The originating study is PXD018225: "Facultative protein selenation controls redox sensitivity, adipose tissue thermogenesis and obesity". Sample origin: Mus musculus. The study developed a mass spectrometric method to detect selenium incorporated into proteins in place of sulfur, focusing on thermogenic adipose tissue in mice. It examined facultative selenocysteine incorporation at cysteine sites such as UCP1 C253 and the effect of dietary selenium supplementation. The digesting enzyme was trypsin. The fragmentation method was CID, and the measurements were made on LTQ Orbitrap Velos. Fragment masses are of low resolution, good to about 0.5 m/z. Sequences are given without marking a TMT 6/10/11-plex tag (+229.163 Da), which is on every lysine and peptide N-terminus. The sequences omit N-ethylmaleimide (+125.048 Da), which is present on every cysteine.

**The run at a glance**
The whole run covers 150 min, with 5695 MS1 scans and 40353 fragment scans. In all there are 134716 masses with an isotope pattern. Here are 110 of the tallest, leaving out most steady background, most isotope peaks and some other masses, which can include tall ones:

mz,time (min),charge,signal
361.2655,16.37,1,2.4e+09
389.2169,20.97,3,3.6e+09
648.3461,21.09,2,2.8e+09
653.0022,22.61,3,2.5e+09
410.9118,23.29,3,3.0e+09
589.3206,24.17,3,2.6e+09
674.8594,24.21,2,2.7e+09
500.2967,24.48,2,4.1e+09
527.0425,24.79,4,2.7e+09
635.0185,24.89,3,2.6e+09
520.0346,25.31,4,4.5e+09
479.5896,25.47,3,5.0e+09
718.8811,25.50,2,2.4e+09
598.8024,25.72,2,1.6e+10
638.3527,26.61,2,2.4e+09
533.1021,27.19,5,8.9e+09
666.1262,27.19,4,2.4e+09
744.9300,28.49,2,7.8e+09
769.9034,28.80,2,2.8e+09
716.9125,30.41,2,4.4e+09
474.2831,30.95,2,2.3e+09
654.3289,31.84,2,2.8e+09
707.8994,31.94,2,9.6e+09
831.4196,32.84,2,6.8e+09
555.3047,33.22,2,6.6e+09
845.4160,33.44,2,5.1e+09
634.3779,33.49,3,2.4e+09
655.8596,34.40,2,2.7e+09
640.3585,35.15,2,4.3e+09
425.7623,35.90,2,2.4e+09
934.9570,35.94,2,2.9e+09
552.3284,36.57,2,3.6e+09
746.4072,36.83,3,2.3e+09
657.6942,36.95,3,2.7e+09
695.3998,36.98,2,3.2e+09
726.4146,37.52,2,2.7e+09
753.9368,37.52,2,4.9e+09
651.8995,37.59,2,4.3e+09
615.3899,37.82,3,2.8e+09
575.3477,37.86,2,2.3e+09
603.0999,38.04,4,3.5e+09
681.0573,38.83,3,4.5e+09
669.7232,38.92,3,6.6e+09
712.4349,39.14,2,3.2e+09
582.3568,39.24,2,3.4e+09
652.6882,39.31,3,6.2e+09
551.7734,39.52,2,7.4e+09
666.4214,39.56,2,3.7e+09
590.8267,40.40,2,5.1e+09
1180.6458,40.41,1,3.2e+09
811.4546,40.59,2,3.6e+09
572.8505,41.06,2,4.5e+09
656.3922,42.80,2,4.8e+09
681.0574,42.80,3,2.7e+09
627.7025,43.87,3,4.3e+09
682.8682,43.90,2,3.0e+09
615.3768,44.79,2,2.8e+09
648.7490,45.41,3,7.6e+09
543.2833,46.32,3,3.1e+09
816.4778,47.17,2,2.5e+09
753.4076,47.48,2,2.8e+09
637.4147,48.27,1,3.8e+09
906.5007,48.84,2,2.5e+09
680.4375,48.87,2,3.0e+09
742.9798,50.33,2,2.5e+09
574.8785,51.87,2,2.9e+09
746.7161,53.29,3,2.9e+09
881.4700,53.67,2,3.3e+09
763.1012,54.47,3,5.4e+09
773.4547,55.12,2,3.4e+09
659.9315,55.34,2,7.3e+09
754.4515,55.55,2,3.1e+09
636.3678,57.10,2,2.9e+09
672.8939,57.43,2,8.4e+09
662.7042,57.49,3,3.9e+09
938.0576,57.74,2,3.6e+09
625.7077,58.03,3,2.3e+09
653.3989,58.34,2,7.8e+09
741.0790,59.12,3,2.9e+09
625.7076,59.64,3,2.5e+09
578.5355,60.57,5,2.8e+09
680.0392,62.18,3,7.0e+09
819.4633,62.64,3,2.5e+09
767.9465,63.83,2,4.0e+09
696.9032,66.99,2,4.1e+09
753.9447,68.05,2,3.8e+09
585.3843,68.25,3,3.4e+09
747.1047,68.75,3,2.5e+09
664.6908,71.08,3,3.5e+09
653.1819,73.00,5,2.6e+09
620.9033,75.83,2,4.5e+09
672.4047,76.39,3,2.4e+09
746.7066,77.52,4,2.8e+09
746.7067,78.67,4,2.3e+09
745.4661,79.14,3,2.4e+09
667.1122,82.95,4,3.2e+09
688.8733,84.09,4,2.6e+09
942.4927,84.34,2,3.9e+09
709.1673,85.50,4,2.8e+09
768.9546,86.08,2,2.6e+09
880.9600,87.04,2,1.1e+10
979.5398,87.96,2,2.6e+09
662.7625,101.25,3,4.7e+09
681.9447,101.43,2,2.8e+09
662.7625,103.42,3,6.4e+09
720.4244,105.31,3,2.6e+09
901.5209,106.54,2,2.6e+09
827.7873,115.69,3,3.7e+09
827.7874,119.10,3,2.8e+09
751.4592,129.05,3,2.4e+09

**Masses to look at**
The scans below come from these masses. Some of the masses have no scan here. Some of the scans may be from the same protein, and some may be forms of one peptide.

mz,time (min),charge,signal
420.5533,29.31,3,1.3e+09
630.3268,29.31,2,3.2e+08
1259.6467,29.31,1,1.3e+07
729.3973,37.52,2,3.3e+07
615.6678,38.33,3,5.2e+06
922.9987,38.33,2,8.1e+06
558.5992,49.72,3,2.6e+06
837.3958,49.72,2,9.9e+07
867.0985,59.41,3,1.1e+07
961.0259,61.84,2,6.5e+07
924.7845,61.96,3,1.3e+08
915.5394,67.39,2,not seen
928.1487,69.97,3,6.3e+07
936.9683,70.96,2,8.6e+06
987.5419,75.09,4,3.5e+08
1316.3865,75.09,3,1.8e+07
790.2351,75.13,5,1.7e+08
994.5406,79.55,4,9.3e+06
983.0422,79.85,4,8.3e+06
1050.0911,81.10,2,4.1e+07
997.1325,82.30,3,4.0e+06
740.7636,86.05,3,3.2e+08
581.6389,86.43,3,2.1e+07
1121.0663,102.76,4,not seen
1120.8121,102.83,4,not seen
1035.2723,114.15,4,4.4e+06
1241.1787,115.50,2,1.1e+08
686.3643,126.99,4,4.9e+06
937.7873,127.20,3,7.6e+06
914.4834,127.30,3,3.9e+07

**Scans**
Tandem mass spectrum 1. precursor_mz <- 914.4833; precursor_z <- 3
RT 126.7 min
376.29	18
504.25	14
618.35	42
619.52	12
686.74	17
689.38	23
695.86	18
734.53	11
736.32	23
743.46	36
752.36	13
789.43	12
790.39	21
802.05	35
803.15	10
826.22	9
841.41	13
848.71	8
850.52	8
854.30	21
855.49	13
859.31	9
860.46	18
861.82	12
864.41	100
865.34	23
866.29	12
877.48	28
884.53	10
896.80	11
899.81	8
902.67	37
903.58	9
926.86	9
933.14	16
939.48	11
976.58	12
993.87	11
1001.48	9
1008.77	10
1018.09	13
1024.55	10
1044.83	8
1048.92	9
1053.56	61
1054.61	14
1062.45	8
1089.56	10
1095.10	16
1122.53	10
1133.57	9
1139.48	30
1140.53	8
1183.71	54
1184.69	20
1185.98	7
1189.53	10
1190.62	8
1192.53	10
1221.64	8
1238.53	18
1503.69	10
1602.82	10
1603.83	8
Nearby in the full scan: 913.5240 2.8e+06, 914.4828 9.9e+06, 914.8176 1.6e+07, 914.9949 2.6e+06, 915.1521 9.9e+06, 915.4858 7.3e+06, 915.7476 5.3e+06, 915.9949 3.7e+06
Peptide call: DMFLQPDLNSLVDFSTANQK
Estimated confidence: 99%
Fragment matches: 376.29 (y1 +K), 504.25 (y2 +Q), 618.35 (y3 +N), 689.38 (y4 +A), 790.39 (y5 +T), 877.48 (y6 +S), 1024.55 (y7 +F), 1139.48 (y8 +D), 1238.53 (y9 +V), 939.48 (y15^2), 1133.57 (y18^2 +FLQ), 736.32 (b4), 864.41 (b5 +Q), 1189.53 (b8 +PDL), 695.86 (b10^2 +NS), 1503.69 (b11 +L), 752.36 (b11^2), 1602.82 (b12 +V), 802.05 (b12^2), 859.31 (b13^2 +D), 933.14 (b14^2 +F), 976.58 (b15^2 +S), 1062.45 (b17^2 +TA), 1183.71 (b19^2 +NQ), 860.46 (y6-NH3), 1122.53 (y8-NH3), 1221.64 (y9-NH3), 743.46 (b11-H2O^2), 850.52 (b13-H2O^2), 1018.09 (b16-H2O^2), 1053.56 (b17-H2O^2), 619.52 (y3 M+1), 865.34 (b5 M+1), 1140.53 (y8 M+1), 1190.62 (b8 M+1), 1603.83 (b12 M+1)

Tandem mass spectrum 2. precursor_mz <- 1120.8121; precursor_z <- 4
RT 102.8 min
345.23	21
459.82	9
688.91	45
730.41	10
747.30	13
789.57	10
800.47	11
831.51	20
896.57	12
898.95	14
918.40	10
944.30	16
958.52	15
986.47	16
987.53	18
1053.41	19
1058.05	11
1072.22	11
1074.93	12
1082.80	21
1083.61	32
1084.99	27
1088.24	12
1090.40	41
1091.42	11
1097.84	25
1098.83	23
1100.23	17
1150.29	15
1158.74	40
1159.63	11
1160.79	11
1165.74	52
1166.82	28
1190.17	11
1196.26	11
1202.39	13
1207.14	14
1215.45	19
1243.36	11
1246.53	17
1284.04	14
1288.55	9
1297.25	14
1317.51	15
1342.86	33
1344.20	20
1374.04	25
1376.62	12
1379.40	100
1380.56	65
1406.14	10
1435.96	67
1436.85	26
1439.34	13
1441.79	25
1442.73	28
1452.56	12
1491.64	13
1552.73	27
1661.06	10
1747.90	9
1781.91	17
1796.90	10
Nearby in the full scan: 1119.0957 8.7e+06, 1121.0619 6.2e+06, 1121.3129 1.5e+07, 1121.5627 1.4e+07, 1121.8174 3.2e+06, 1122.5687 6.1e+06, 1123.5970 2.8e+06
Peptide call: N(deam)GEVLGWPENQWRPPLPDNYPEGIDLETDEAKADR
Estimated confidence: 95%
Fragment matches: 789.57 (y5), 918.40 (y6 +E), 459.82 (y6^2), 1376.62 (y10), 688.91 (y10^2), 1491.64 (y11 +D), 831.51 (y13^2 +GI), 1342.86 (y22^2), 1090.40 (y26^3), 1747.90 (y28^2 +PE), 1165.74 (y28^3), 1317.51 (y32^3), 1379.40 (y34^3 +GE), 345.23 (b1 +N(deam)), 800.47 (b6), 986.47 (b7 +W), 1083.61 (b8 +P), 1796.90 (b13), 898.95 (b13^2), 1158.74 (b18^2), 1215.45 (b19^2 +N), 1297.25 (b20^2 +Y), 1552.73 (b25^2), 1781.91 (b29^2), 1435.96 (b34^3), 958.52 (a7)

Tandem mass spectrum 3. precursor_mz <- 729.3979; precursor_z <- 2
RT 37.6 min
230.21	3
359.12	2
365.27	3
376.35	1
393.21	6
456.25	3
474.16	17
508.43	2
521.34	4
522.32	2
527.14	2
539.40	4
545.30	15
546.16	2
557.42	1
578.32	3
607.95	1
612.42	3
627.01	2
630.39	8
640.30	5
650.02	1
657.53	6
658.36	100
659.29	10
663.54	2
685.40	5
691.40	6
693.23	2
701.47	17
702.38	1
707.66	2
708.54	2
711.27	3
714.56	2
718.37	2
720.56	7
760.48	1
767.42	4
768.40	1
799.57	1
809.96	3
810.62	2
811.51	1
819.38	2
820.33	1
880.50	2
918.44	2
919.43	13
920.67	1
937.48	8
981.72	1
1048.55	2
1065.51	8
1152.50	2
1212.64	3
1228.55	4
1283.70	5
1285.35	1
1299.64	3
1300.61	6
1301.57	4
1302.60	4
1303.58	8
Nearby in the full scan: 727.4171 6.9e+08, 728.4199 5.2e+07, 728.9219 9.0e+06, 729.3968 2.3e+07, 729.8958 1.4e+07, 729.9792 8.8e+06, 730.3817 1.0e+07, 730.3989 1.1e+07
Peptide call: YQGICPPVAR
Estimated confidence: 99%
Fragment matches: 539.40 (y5), 767.42 (y6 +C), 880.50 (y7 +I), 937.48 (y8 +G), 1065.51 (y9 +Q), 393.21 (b1 +Y), 521.34 (b2 +Q), 578.32 (b3 +G), 691.40 (b4 +I), 919.43 (b5 +C), 1212.64 (b8 +PPV), 1283.70 (b9 +A), 1048.55 (y9-NH3), 365.27 (a1), 720.56 (precursor-H2O^2), 768.40 (y6 M+1)

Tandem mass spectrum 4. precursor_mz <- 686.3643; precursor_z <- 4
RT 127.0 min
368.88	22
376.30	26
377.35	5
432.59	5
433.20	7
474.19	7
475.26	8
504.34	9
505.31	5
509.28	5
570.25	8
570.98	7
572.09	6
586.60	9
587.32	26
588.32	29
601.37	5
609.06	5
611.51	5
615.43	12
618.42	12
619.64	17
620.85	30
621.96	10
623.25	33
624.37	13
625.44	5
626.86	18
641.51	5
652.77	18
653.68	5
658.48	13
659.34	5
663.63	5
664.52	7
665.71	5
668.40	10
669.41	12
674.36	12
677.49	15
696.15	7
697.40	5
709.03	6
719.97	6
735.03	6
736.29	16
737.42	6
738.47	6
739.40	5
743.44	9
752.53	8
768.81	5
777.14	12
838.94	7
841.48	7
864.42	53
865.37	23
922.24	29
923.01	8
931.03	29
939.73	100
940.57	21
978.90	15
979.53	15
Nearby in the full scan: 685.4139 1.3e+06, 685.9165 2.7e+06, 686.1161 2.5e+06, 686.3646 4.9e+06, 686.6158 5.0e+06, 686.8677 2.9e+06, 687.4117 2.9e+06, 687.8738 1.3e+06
Peptide call: DMFLQPDLNSLVDFSTANQK as its M+1 isotope
Estimated confidence: 95%
Fragment matches: 376.30 (y1 +K), 504.34 (y2 +Q), 618.42 (y3 +N), 570.25 (y8^2), 719.97 (y11^2 +SLV), 777.14 (y12^2 +N), 939.73 (y15^2 +PDL), 623.25 (b3 +DMF), 736.29 (b4 +L), 864.42 (b5 +Q), 752.53 (b11^2), 601.37 (y3-NH3), 743.44 (b11-H2O^2), 377.35 (y1 M+1), 624.37 (b3 M+1), 737.42 (b4 M+1), 865.37 (b5 M+1)

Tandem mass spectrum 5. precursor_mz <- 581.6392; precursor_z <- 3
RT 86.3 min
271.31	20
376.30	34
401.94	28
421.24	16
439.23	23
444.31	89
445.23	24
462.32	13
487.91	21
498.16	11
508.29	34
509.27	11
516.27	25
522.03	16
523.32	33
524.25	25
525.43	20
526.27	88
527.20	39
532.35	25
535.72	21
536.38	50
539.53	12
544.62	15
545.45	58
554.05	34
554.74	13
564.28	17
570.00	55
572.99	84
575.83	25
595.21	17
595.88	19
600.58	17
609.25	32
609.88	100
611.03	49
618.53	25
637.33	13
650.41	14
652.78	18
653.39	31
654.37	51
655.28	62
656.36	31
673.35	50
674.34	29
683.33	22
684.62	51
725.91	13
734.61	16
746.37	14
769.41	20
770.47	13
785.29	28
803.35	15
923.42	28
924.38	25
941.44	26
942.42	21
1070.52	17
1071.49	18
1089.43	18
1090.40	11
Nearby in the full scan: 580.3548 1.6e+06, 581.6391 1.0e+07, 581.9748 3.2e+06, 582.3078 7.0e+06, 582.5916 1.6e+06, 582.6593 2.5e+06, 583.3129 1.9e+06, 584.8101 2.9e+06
Peptide call: TIPIDGD(-h2o)FFSYTR
Estimated confidence: 65%
Competing matches: TIPID(-h2o)GDFFSYTR (25%); other (10%)
Same sequence; the site is what is uncertain.
Fragment matches, taking the likeliest candidate: 439.23 (y3 +YTR), 526.27 (y4 +S), 673.35 (y5 +F), 487.91 (y8^2 +GD(-h2o)F), 1089.43 (y9 +D), 545.45 (y9^2), 650.41 (y11^2 +PI), 444.31 (b2 +TI), 654.37 (b4 +PI), 769.41 (b5 +D), 923.42 (b7 +GD(-h2o)), 462.32 (b7^2), 1070.52 (b8 +F), 535.72 (b8^2), 609.25 (b9^2 +F), 652.78 (b10^2 +S), 734.61 (b11^2 +Y), 421.24 (y3-H2O), 803.35 (y6-NH3), 1071.49 (y9-H2O), 523.32 (b3-H2O), 575.83 (precursor-H2O^3), 445.23 (b2 M+1), 527.20 (y4 M+1), 674.34 (y5 M+1), 770.47 (b5 M+1), 1090.40 (y9 M+1)

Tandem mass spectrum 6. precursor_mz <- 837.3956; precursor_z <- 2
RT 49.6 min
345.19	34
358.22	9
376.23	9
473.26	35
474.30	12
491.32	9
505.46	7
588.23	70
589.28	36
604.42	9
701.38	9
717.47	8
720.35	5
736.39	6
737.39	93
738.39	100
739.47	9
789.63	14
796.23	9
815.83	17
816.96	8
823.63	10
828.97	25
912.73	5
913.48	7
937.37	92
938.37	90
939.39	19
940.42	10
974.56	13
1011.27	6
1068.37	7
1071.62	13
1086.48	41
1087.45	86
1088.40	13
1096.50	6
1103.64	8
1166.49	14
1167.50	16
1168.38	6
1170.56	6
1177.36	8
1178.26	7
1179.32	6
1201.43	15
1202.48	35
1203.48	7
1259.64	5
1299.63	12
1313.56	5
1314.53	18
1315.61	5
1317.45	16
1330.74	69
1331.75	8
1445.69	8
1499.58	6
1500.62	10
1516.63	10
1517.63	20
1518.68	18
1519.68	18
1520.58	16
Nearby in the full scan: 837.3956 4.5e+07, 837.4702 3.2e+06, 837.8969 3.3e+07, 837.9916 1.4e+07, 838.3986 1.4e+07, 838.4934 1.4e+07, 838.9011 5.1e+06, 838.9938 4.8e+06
Peptide call: QDDFSDTGAFWR
Estimated confidence: 99%
Fragment matches: 737.39 (y6), 939.39 (y8 +SD), 1086.48 (y9 +F), 1201.43 (y10 +D), 358.22 (b1 +Q), 473.26 (b2 +D), 588.23 (b3 +D), 937.37 (b6 +FSD), 1166.49 (b9 +TGA), 1313.56 (b10 +F), 1499.58 (b11 +W), 720.35 (y6-NH3), 1068.37 (y9-H2O), 474.30 (b2 M+1), 940.42 (y8 M+1)

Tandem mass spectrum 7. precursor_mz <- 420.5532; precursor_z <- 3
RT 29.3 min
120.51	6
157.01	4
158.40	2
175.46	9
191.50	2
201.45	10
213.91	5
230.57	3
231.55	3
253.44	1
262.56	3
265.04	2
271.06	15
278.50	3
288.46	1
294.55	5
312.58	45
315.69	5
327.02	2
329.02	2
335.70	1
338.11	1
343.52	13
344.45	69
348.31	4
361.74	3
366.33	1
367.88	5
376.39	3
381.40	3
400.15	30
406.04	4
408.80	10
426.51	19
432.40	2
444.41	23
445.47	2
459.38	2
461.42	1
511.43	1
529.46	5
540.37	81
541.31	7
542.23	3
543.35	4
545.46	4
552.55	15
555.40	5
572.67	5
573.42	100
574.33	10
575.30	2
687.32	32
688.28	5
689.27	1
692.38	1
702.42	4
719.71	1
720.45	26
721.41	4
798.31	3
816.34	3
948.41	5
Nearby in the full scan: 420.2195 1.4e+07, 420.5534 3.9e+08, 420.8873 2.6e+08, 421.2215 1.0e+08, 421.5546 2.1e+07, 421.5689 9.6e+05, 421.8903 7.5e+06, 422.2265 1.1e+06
Peptide call: ITEFCHR
Estimated confidence: 99%
Fragment matches: 175.46 (y1 +R), 312.58 (y2 +H), 540.37 (y3 +C), 271.06 (y3^2), 687.32 (y4 +F), 344.45 (y4^2), 816.34 (y5 +E), 408.80 (y5^2), 343.52 (b1 +I), 444.41 (b2 +T), 573.42 (b3 +E), 720.45 (b4 +F), 948.41 (b5 +C), 543.35 (b6^2 +H), 426.51 (b2-H2O), 555.40 (b3-H2O), 545.46 (a3), 400.15 (y5-H2O^2 or y5-NH3^2), 445.47 (b2 M+1), 541.31 (y3 M+1), 574.33 (b3 M+1), 688.28 (y4 M+1), 721.41 (b4 M+1)

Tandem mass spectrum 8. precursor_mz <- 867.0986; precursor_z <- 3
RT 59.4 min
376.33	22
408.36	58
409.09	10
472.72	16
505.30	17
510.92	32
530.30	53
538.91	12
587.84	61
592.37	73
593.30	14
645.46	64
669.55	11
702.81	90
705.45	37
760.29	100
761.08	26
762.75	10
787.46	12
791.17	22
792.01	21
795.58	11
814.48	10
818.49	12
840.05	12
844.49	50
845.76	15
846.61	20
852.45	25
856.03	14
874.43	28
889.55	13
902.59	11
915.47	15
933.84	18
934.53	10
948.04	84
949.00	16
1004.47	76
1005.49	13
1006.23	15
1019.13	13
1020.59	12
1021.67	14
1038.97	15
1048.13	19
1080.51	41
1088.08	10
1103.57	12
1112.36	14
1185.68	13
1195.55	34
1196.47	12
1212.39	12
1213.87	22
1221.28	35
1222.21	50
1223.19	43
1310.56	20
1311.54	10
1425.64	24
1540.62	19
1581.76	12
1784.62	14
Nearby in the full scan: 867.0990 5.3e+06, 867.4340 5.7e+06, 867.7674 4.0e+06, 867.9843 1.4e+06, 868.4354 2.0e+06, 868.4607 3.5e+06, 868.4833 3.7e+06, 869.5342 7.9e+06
Peptide call: LKDEDDDDDCFISEK
Estimated confidence: 99%
Fragment matches: 376.33 (y1 +K), 505.30 (y2 +E), 592.37 (y3 +S), 705.45 (y4 +I), 852.45 (y5 +F), 1080.51 (y6 +C), 1195.55 (y7 +D), 1310.56 (y8 +D), 1425.64 (y9 +D), 1540.62 (y10 +D), 1784.62 (y12 +ED), 408.36 (b3^2 +LKD), 472.72 (b4^2 +E), 530.30 (b5^2 +D), 587.84 (b6^2 +D), 645.46 (b7^2 +D), 702.81 (b8^2 +D), 760.29 (b9^2 +D), 874.43 (b10^2 +C), 948.04 (b11^2 +F), 1004.47 (b12^2 +I), 1048.13 (b13^2 +S), 1112.36 (b14^2 +E), 1038.97 (b13-H2O^2), 1103.57 (b14-H2O^2), 787.46 (a3), 593.30 (y3 M+1), 1196.47 (y7 M+1), 1311.54 (y8 M+1)

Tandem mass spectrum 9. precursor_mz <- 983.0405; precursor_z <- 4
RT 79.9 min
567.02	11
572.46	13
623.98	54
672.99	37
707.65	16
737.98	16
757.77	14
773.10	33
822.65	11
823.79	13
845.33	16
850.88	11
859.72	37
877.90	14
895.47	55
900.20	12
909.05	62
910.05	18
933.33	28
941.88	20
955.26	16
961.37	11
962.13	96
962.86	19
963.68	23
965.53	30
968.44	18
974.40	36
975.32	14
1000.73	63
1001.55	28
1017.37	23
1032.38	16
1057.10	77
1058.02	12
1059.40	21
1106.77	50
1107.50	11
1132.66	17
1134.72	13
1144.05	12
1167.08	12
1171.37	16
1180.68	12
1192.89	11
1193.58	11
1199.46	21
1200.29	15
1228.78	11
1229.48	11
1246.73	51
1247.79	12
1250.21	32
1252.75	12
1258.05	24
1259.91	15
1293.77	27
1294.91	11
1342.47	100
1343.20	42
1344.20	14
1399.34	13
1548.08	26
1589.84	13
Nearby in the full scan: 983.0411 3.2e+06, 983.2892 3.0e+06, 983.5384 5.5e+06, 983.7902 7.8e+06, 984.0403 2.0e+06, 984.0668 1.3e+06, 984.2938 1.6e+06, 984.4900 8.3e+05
Peptide call: KTFPTVNPSTGEVICQVAEGNKEDVD(-h2o)K
Estimated confidence: 70%
Competing matches: KTFPTVNPSTGEVICQVAEGNKED(-h2o)VDK (10%); KTFPTVNPSTGEVICQVAEGNKE(-h2o)DVDK (5%); other (15%)
Same sequence; the site is what is uncertain.
Fragment matches, taking the likeliest candidate: 572.46 (y3 +VD(-h2o)K), 773.10 (y10^2), 822.65 (y11^2 +V), 1000.73 (y13^2 +CQ), 1057.10 (y14^2 +I), 1106.77 (y15^2 +V), 1171.37 (y16^2 +E), 1250.21 (y18^2 +TG), 1342.47 (y20^2 +PS), 895.47 (y20^3), 1399.34 (y21^2 +N), 933.33 (y21^3), 1548.08 (y24^2 +PTV), 1032.38 (y24^3), 1132.66 (b6), 567.02 (b6^2), 1246.73 (b7 +N), 623.98 (b7^2), 859.72 (b12^2), 909.05 (b13^2 +V), 965.53 (b14^2 +I), 1144.05 (b16^2 +CQ), 1193.58 (b17^2 +V), 900.20 (b13-H2O^2), 1134.72 (b16-H2O^2), 1228.78 (b18^2 or b7-H2O), 1247.79 (b7 M+1)

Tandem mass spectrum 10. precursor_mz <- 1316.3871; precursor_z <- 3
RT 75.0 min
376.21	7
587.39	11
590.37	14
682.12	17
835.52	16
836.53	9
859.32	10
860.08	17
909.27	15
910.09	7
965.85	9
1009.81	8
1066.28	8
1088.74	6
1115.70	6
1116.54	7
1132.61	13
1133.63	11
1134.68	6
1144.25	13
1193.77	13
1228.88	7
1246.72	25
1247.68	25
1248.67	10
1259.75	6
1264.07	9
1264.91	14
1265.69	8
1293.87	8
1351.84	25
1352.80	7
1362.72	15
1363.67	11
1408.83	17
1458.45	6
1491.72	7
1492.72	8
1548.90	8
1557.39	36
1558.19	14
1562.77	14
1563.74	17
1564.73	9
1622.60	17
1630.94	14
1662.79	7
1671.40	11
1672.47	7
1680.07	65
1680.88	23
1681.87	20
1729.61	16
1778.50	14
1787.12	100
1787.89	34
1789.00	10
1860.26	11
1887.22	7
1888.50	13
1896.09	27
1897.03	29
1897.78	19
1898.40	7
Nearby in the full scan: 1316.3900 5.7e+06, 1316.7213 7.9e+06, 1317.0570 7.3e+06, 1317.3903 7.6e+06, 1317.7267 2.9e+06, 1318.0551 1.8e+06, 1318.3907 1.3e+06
Peptide call: KTFPTVNPSTGEVICQVAEGNKEDVDK
Estimated confidence: 99%
Fragment matches: 376.21 (y1 +K), 590.37 (y3 +VD), 1362.72 (y8), 682.12 (y8^2), 1491.72 (y9 +E), 1562.77 (y10 +A), 1009.81 (y13^2 +CQV), 1066.28 (y14^2 +I), 587.39 (b1 +K), 835.52 (b3 +TF), 1132.61 (b6 +PTV), 1246.72 (b7 +N), 859.32 (b12^2), 909.27 (b13^2 +V), 965.85 (b14^2 +I), 1228.88 (b18^2), 1557.39 (b22^2), 836.53 (b3 M+1), 1133.63 (b6 M+1), 1247.68 (b7 M+1), 1363.67 (y8 M+1), 1492.72 (y9 M+1)

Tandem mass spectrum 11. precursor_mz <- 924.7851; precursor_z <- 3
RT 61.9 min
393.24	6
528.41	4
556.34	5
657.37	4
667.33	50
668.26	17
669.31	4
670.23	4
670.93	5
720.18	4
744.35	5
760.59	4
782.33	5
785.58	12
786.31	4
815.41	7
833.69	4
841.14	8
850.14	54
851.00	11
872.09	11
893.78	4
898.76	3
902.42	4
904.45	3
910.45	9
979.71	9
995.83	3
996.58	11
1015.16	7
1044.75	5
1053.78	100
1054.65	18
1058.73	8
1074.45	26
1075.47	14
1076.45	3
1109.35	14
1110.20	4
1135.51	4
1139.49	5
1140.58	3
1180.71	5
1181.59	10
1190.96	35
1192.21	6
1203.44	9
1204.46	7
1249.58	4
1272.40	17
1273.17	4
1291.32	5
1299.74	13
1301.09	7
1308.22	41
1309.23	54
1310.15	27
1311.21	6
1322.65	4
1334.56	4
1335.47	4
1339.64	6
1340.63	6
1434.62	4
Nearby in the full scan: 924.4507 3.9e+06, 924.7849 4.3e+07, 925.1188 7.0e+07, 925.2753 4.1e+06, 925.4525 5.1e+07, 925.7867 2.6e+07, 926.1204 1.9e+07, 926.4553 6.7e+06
Peptide call: YYTSASGDEMVSLKDYCTR
Estimated confidence: 99%
Fragment matches: 667.33 (y4), 782.33 (y5 +D), 1139.49 (y6 +K), 1339.64 (y8 +SL), 785.58 (y10^2 +MV), 850.14 (y11^2 +E), 979.71 (y14^2 +SGD), 1015.16 (y15^2 +A), 1058.73 (y16^2 +S), 1109.35 (y17^2 +T), 1190.96 (y18^2 +Y), 393.24 (b1 +Y), 556.34 (b2 +Y), 657.37 (b3 +T), 744.35 (b4 +S), 815.41 (b5 +A), 902.42 (b6 +S), 1074.45 (b8 +GD), 1203.44 (b9 +E), 1334.56 (b10 +M), 1053.78 (b15^2), 1299.74 (b18^2 +YCT), 1322.65 (y8-NH3), 1181.59 (y18-H2O^2), 528.41 (a2), 668.26 (y4 M+1), 1075.47 (b8 M+1), 1140.58 (y6 M+1), 1204.46 (b9 M+1), 1335.47 (b10 M+1), 1340.63 (y8 M+1)

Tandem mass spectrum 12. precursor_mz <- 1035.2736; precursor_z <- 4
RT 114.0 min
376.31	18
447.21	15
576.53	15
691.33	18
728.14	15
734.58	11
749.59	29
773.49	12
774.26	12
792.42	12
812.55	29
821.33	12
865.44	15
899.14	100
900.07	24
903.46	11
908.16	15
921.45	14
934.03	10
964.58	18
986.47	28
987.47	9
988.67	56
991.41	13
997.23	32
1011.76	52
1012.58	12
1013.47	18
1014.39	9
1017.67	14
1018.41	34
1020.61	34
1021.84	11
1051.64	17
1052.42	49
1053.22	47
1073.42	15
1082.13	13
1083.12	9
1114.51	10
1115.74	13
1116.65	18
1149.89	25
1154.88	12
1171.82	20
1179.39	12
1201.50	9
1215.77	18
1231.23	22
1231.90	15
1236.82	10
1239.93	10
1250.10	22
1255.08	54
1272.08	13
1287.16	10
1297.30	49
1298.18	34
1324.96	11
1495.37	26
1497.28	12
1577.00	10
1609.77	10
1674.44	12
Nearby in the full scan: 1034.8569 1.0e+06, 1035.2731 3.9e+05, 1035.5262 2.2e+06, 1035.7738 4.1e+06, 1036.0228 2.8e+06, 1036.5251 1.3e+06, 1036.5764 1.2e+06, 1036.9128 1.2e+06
Compared with scan 2, this peptide measures about 342.15 Da lighter. The peaks in common include scan 2's b7, b13^2, b19^2 and b20^2. Moved by the same mass, divided by the ion's charge: scan 2's y5 to 447.21 (y2 here), y6 to 576.53 (y3 here), y22^2 to 1171.82 (y19^2 here), y28^2 to 1577.00 (y25^2 here), y28^3 to 1051.64 (y25^3 here).
Peptide call: N(deam)GEVLGWPENQWRPPLPDNYPEGIDLETDEAK
Estimated confidence: 80%
Competing matches: other (20%)
Fragment matches: 376.31 (y1 +K), 447.21 (y2 +A), 576.53 (y3 +E), 691.33 (y4 +D), 792.42 (y5 +T), 921.45 (y6 +E), 773.49 (y12^2), 1018.41 (y16^2), 1171.82 (y19^2 +PPL), 1250.10 (y20^2 +R), 1577.00 (y25^2), 1051.64 (y25^3), 986.47 (b7), 899.14 (b13^2), 1052.42 (b16^2 +PPL), 1215.77 (b19^2 +PDN), 1297.30 (b20^2 +Y), 1495.37 (b24^2), 1609.77 (b26^2 +DL), 903.46 (y6-H2O), 987.47 (b7 M+1)

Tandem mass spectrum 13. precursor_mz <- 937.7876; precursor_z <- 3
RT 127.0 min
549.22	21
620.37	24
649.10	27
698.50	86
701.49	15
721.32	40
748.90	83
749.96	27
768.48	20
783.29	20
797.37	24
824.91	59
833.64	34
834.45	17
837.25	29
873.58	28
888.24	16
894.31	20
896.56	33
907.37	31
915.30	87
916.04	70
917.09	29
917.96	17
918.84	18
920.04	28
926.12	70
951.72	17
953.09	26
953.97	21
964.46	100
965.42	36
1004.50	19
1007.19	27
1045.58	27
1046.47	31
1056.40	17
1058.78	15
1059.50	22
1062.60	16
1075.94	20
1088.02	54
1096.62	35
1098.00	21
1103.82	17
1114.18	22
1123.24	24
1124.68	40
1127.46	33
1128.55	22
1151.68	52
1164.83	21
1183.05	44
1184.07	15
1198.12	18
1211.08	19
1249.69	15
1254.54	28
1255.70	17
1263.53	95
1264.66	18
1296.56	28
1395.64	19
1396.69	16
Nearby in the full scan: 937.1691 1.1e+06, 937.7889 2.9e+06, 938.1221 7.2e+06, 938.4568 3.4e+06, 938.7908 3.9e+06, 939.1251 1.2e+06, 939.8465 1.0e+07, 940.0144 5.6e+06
Peptide call: LVTSPCCIVTSTYGWTANMER
Estimated confidence: 90%
Fragment matches: 549.22 (y4), 620.37 (y5 +A), 721.32 (y6 +T), 907.37 (y7 +W), 964.46 (y8 +G), 1127.46 (y9 +Y), 1296.56 (b8), 1395.64 (b9 +V), 748.90 (b10^2 +T), 953.09 (b14^2), 1046.47 (b15^2 +W), 1096.62 (b16^2 +T), 1254.54 (b19^2 +ANM), 920.04 (y15-H2O^2), 1123.24 (b17-H2O^2), 965.42 (y8 M+1), 1128.55 (y9 M+1), 1396.69 (b9 M+1)

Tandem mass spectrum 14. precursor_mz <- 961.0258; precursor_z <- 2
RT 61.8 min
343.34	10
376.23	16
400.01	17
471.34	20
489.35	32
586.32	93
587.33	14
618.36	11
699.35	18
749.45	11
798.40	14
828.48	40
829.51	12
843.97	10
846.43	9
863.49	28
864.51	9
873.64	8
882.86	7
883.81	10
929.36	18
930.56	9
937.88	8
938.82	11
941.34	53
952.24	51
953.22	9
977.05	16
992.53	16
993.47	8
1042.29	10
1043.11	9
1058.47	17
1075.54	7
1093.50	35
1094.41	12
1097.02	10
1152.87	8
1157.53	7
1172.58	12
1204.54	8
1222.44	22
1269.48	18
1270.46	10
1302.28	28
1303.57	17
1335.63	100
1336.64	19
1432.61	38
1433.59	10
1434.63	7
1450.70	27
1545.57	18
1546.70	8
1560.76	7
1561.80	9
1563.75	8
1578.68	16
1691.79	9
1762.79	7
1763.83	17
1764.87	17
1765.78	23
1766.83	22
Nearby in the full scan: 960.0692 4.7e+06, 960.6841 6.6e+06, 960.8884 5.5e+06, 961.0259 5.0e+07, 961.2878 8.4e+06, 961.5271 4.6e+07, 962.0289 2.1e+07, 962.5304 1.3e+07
Peptide call: IQDLETENMELK
Estimated confidence: 99%
Fragment matches: 376.23 (y1 +K), 489.35 (y2 +L), 618.36 (y3 +E), 749.45 (y4 +M), 863.49 (y5 +N), 992.53 (y6 +E), 1093.50 (y7 +T), 1222.44 (y8 +E), 1335.63 (y9 +L), 1450.70 (y10 +D), 1578.68 (y11 +Q), 343.34 (b1 +I), 471.34 (b2 +Q), 586.32 (b3 +D), 699.35 (b4 +L), 828.48 (b5 +E), 929.36 (b6 +T), 1058.47 (b7 +E), 1172.58 (b8 +N), 1303.57 (b9 +M), 1432.61 (b10 +E), 1545.57 (b11 +L), 846.43 (y5-NH3), 1075.54 (y7-H2O), 1204.54 (y8-H2O), 1560.76 (y11-H2O), 952.24 (precursor-H2O^2), 587.33 (b3 M+1), 829.51 (b5 M+1), 864.51 (y5 M+1), 930.56 (b6 M+1), 993.47 (y6 M+1), 1094.41 (y7 M+1), 1336.64 (y9 M+1), 1433.59 (b10 M+1), 1546.70 (b11 M+1)

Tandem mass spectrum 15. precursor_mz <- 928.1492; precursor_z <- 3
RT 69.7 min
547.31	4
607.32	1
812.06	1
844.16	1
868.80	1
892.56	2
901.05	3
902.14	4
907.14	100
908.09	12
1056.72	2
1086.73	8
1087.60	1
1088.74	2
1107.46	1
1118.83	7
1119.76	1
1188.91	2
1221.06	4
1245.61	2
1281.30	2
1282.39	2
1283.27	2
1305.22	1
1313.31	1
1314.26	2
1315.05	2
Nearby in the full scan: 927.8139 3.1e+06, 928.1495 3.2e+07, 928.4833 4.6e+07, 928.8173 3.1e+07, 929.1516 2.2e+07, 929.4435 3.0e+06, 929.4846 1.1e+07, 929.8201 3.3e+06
Peptide call: IYTPM(ox)EYKGELASYDMQLR
Estimated confidence: 90%
Fragment matches: 547.31 (y4), 1282.39 (y11), 902.14 (y13^2 +YK), 1221.06 (y18^2), 1118.83 (b15^2), 1283.27 (y11 M+1)

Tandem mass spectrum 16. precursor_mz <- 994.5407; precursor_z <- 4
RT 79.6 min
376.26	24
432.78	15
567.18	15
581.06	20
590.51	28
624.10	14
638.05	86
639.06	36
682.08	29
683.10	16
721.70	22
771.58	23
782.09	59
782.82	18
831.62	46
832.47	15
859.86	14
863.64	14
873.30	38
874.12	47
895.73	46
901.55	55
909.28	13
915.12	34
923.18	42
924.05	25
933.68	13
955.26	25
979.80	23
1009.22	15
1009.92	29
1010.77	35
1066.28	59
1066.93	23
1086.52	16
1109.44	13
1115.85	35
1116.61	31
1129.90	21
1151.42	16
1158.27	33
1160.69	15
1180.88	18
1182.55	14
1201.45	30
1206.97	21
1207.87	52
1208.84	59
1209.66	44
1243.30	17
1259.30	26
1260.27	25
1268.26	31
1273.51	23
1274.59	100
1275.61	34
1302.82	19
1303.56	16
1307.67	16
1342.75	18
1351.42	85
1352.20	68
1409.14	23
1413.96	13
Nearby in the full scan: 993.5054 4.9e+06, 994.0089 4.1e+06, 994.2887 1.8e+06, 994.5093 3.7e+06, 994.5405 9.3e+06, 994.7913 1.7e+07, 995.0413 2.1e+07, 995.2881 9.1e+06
Compared with scan 10, the neutral mass is about 27.99 Da heavier. The peaks in common include scan 10's y1, y3, y8^2, y13^2 and y14^2. Moved by the same mass, divided by the ion's charge: scan 10's b3 to 863.64, b6 to 1160.69, b7 to 1274.59, b13^2 to 923.18, b14^2 to 979.80.
Peptide call: KT(fo)FPTVNPSTGEVICQVAEGNKEDVDK
Estimated confidence: 55%
Competing matches: KTFPT(fo)VNPSTGEVICQVAEGNKEDVDK (30%); other (15%)
Same sequence; the site is what is uncertain.
Fragment matches, taking the likeliest candidate: 376.26 (y1 +K), 590.51 (y3 +VD), 682.08 (y8^2), 782.09 (y10^2 +AE), 831.62 (y11^2 +V), 895.73 (y12^2 +Q), 1009.92 (y13^2 +C), 1066.28 (y14^2 +I), 1115.85 (y15^2 +V), 1208.84 (y17^2 +GE), 1259.30 (y18^2 +T), 1302.82 (y19^2 +S), 1351.42 (y20^2 +P), 901.55 (y20^3), 863.64 (b3 +KT(fo)F), 1160.69 (b6 +PTV), 581.06 (b6^2), 1274.59 (b7 +N), 638.05 (b7^2), 923.18 (b13^2), 979.80 (b14^2 +I), 1206.97 (b17^2 +CQV), 1307.67 (b19^2 +AE), 1275.61 (b7 M+1)

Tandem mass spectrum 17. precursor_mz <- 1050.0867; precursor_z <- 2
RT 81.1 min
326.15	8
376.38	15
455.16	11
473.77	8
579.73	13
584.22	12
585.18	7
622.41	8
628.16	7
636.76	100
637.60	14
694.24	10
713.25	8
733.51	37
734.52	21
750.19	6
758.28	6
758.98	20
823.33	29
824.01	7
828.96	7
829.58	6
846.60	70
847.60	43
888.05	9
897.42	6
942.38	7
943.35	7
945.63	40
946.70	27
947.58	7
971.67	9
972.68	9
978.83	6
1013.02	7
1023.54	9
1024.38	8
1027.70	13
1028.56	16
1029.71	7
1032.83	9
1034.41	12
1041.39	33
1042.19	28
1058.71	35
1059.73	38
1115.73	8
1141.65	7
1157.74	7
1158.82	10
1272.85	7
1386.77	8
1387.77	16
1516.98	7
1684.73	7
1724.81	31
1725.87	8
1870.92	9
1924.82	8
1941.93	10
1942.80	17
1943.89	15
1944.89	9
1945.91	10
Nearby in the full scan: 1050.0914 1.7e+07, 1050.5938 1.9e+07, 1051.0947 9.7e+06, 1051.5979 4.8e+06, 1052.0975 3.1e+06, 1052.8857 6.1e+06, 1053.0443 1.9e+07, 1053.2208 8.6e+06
Peptide call: unknown

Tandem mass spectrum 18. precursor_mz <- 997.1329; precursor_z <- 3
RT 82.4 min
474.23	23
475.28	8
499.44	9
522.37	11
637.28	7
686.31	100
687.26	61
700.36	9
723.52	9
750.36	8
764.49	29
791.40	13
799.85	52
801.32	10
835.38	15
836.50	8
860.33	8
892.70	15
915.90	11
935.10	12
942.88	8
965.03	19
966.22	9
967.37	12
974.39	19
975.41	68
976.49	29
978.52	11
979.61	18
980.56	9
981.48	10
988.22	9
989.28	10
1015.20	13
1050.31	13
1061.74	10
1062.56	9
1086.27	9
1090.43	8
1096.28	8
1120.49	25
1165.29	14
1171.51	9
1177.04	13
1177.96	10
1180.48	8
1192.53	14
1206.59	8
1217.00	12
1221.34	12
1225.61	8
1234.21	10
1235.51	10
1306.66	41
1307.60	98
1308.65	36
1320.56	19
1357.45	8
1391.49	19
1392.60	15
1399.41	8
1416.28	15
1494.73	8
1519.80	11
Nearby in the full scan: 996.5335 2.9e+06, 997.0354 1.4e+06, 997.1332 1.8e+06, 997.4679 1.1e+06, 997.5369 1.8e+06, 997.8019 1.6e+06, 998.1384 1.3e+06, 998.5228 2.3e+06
Peptide call: LHGADTEDSEDQAANCLDLDFVTR
Estimated confidence: 99%
Fragment matches: 522.37 (y4), 637.28 (y5 +D), 750.36 (y6 +L), 978.52 (y8 +LD), 1206.59 (y9 +C), 1320.56 (y10 +N), 1391.49 (y11 +A), 700.36 (b11^2), 764.49 (b12^2 +Q), 799.85 (b13^2 +A), 835.38 (b14^2 +A), 892.70 (b15^2 +N), 1120.49 (b18^2 +CLD), 1177.04 (b19^2 +L), 1225.61 (b20-H2O^2), 1392.60 (y11 M+1)

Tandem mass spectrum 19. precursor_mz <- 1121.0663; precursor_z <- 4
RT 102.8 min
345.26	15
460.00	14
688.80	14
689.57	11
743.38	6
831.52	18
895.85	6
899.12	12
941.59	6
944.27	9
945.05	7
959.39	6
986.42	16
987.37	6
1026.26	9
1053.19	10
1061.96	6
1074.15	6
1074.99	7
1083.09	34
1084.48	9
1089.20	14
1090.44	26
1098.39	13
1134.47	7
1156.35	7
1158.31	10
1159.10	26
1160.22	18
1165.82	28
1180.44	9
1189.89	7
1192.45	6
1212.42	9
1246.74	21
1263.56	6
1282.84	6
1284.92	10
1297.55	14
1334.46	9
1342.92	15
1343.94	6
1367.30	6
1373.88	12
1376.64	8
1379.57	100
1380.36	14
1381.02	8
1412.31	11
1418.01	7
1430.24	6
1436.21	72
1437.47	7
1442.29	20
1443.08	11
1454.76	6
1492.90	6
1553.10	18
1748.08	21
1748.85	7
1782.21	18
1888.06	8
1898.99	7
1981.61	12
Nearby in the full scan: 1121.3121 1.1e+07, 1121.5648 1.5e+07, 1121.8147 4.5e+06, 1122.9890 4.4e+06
Peptide call: N(deam)GEVLGWPENQWRPPLPDNYPEGIDLETDEAKADR as its M+1 isotope
Estimated confidence: 90%
Fragment matches: 460.00 (y6^2), 1134.47 (y8 +TD), 1263.56 (y9 +E), 1376.64 (y10 +L), 688.80 (y10^2), 831.52 (y13^2 +GID), 1888.06 (y15 +PE), 944.27 (y15^2), 1026.26 (y16^2 +Y), 1083.09 (y17^2 +N), 1342.92 (y22^2), 1090.44 (y26^3), 1748.08 (y28^2 +PE), 1165.82 (y28^3), 1246.74 (y30^3 +GW), 1379.57 (y34^3), 345.26 (b1 +N(deam)), 743.38 (b5), 986.42 (b7 +GW), 1212.42 (b9 +PE), 1454.76 (b11 +NQ), 899.12 (b13^2 +WR), 1158.31 (b18^2), 1297.55 (b20^2 +NY), 1553.10 (b25^2), 1782.21 (b29^2), 1436.21 (b34^3), 1074.15 (y17-H2O^2), 1437.47 (b11-NH3), 1180.44 (y19-NH3^2 or y19-H2O^2), 987.37 (b7 M+1)

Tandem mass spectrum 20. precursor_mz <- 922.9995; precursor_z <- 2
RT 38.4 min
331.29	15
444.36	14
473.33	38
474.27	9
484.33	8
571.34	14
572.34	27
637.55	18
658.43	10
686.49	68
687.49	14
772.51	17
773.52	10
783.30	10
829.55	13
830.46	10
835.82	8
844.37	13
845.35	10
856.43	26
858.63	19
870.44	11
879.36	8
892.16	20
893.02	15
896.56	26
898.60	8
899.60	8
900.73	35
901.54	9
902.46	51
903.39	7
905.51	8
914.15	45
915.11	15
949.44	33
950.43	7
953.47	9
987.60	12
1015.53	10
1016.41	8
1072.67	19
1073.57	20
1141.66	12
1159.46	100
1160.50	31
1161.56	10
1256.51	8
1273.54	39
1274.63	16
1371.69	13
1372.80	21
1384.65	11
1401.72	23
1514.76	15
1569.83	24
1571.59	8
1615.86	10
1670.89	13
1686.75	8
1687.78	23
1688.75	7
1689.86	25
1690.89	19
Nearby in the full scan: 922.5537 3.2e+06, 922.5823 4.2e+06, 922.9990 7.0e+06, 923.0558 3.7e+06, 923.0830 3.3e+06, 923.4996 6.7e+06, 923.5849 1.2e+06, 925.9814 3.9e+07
Peptide call: TIQNPIGSTWNTQR
Estimated confidence: 99%
Fragment matches: 949.44 (y8), 1159.46 (y10 +PI), 1273.54 (y11 +N), 637.55 (y11^2), 1401.72 (y12 +Q), 1514.76 (y13 +I), 331.29 (b1 +T), 444.36 (b2 +I), 572.34 (b3 +Q), 686.49 (b4 +N), 783.30 (b5 +P), 896.56 (b6 +I), 953.47 (b7 +G), 1141.66 (b9 +ST), 1670.89 (b13), 1256.51 (y11-NH3), 1384.65 (y12-NH3), 879.36 (b6-NH3), 658.43 (a4), 914.15 (precursor-H2O^2), 687.49 (b4 M+1), 950.43 (y8 M+1), 1160.50 (y10 M+1), 1274.63 (y11 M+1)

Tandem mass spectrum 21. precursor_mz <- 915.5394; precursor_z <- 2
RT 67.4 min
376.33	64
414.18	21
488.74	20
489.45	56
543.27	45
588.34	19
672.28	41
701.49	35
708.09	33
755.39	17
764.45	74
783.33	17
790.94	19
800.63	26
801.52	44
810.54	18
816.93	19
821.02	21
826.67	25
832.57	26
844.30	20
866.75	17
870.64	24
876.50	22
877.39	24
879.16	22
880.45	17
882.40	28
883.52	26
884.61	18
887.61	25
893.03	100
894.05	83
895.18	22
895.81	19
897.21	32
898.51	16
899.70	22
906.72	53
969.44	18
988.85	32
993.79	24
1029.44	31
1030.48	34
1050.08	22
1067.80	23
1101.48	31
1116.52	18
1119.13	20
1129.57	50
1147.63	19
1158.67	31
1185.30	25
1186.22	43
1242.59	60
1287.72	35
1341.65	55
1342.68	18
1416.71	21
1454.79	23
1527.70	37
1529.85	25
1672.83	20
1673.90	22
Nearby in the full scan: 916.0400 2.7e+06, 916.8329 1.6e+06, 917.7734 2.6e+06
Peptide call: ALEEEDNVLVLK
Estimated confidence: 99%
Fragment matches: 376.33 (y1 +K), 489.45 (y2 +L), 588.34 (y3 +V), 701.49 (y4 +L), 800.63 (y5 +V), 1029.44 (y7 +DN), 1158.67 (y8 +E), 1287.72 (y9 +E), 1416.71 (y10 +E), 1529.85 (y11 +L), 414.18 (b2 +AL), 543.27 (b3 +E), 672.28 (b4 +E), 801.52 (b5 +E), 1030.48 (b7 +DN), 1129.57 (b8 +V), 1242.59 (b9 +L), 1341.65 (b10 +V), 1454.79 (b11 +L), 783.33 (b5-H2O), 898.51 (b6-H2O), 906.72 (precursor-H2O^2), 1342.68 (b10 M+1)

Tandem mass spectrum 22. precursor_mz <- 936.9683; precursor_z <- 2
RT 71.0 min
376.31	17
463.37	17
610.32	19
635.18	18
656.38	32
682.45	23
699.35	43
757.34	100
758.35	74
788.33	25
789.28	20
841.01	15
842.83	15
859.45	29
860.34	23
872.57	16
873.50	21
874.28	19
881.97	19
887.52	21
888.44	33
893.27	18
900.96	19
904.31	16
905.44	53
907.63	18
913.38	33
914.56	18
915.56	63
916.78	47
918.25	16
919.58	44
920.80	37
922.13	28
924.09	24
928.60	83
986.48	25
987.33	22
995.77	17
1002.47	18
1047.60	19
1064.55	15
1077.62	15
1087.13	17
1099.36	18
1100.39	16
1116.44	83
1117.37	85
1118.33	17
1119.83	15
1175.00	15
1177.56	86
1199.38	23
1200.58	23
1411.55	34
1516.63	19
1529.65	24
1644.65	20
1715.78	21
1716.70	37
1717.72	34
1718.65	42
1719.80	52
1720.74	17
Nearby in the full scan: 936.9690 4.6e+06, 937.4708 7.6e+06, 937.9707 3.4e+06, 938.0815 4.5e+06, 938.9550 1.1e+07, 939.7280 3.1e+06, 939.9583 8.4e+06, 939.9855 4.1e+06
Peptide call: DCTNVNDFFSK
Estimated confidence: 99%
Fragment matches: 376.31 (y1 +K), 463.37 (y2 +S), 610.32 (y3 +F), 757.34 (y4 +F), 872.57 (y5 +D), 986.48 (y6 +N), 1199.38 (y8 +NV), 788.33 (b4), 887.52 (b5 +V), 1116.44 (b7 +ND), 656.38 (b3-H2O), 1099.36 (b7-NH3)

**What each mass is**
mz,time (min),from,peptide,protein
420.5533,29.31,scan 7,ITEFCHR,P4hb
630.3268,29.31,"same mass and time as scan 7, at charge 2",ITEFCHR,P4hb
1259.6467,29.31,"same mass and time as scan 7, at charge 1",ITEFCHR,P4hb
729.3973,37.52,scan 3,YQGICPPVAR,Ace
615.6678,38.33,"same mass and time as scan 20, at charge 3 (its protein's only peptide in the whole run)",TIQNPIGSTWNTQR,Utp14a (rests on one peptide)
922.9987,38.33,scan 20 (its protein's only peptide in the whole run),TIQNPIGSTWNTQR,Utp14a (rests on one peptide)
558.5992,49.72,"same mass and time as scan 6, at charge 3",QDDFSDTGAFWR,Ace
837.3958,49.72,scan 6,QDDFSDTGAFWR,Ace
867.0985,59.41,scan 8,LKDEDDDDDCFISEK,Smchd1
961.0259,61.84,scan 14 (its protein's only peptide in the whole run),IQDLETENMELK,Gulp1 (rests on one peptide)
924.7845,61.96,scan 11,YYTSASGDEMVSLKDYCTR,Hsp90aa1
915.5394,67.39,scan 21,ALEEEDNVLVLK,P4hb
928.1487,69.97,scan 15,IYTPM(ox)EYKGELASYDMQLR,Idh3b
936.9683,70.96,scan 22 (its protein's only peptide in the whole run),DCTNVNDFFSK,Riok1 (rests on one peptide)
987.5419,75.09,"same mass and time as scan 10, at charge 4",KTFPTVNPSTGEVICQVAEGNKEDVDK,Aldh2
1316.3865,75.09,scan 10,KTFPTVNPSTGEVICQVAEGNKEDVDK,Aldh2
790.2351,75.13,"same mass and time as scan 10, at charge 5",KTFPTVNPSTGEVICQVAEGNKEDVDK,Aldh2
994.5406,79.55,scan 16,KT(fo)FPTVNPSTGEVICQVAEGNKEDVDK (site uncertain),Aldh2
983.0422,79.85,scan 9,KTFPTVNPSTGEVICQVAEGNKEDVD(-h2o)K (site uncertain),Aldh2
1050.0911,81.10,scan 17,unlabelled,-
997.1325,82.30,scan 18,LHGADTEDSEDQAANCLDLDFVTR,Mybbp1a
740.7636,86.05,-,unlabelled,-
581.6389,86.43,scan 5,TIPIDGD(-h2o)FFSYTR (site uncertain),Aldh2
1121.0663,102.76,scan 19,N(deam)GEVLGWPENQWRPPLPDNYPEGIDLETDEAKADR as its M+1 isotope,Ace
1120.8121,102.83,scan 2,N(deam)GEVLGWPENQWRPPLPDNYPEGIDLETDEAKADR,Ace
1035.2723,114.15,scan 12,N(deam)GEVLGWPENQWRPPLPDNYPEGIDLETDEAK (uncertain),"Ace, if the peptide is right"
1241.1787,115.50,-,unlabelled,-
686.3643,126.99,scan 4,DMFLQPDLNSLVDFSTANQK as its M+1 isotope,Mybbp1a
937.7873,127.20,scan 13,LVTSPCCIVTSTYGWTANMER,Hsp90aa1
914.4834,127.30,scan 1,DMFLQPDLNSLVDFSTANQK,Mybbp1a

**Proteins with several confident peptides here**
- Scans 1, 4 and 18: 2 peptides of Myb-binding protein 1A (Mybbp1a, Q7TPV4). These scans cover residues 410-429 and 948-971 of its 1344 residues.
- Scans 2, 3, 6 and 19: 3 peptides of Angiotensin-converting enzyme (Ace, P09470). These scans cover residues 222-233, 504-513 and 622-656 of its 1312 residues. Scan 12 may belong here too.
- Scans 5, 9, 10 and 16: 2 peptides of Aldehyde dehydrogenase, mitochondrial (Aldh2, P47738). These scans cover residues 54-80 and 162-174 of its 519 residues.
- Scans 7 and 21: 2 peptides of Protein disulfide-isomerase (P4hb, P09103). These scans cover residues 21-32 and 341-347 of its 509 residues.
- Scans 11 and 13: 2 peptides of Heat shock protein HSP 90-alpha (Hsp90aa1, P07901). These scans cover residues 466-484 and 593-613 of its 733 residues.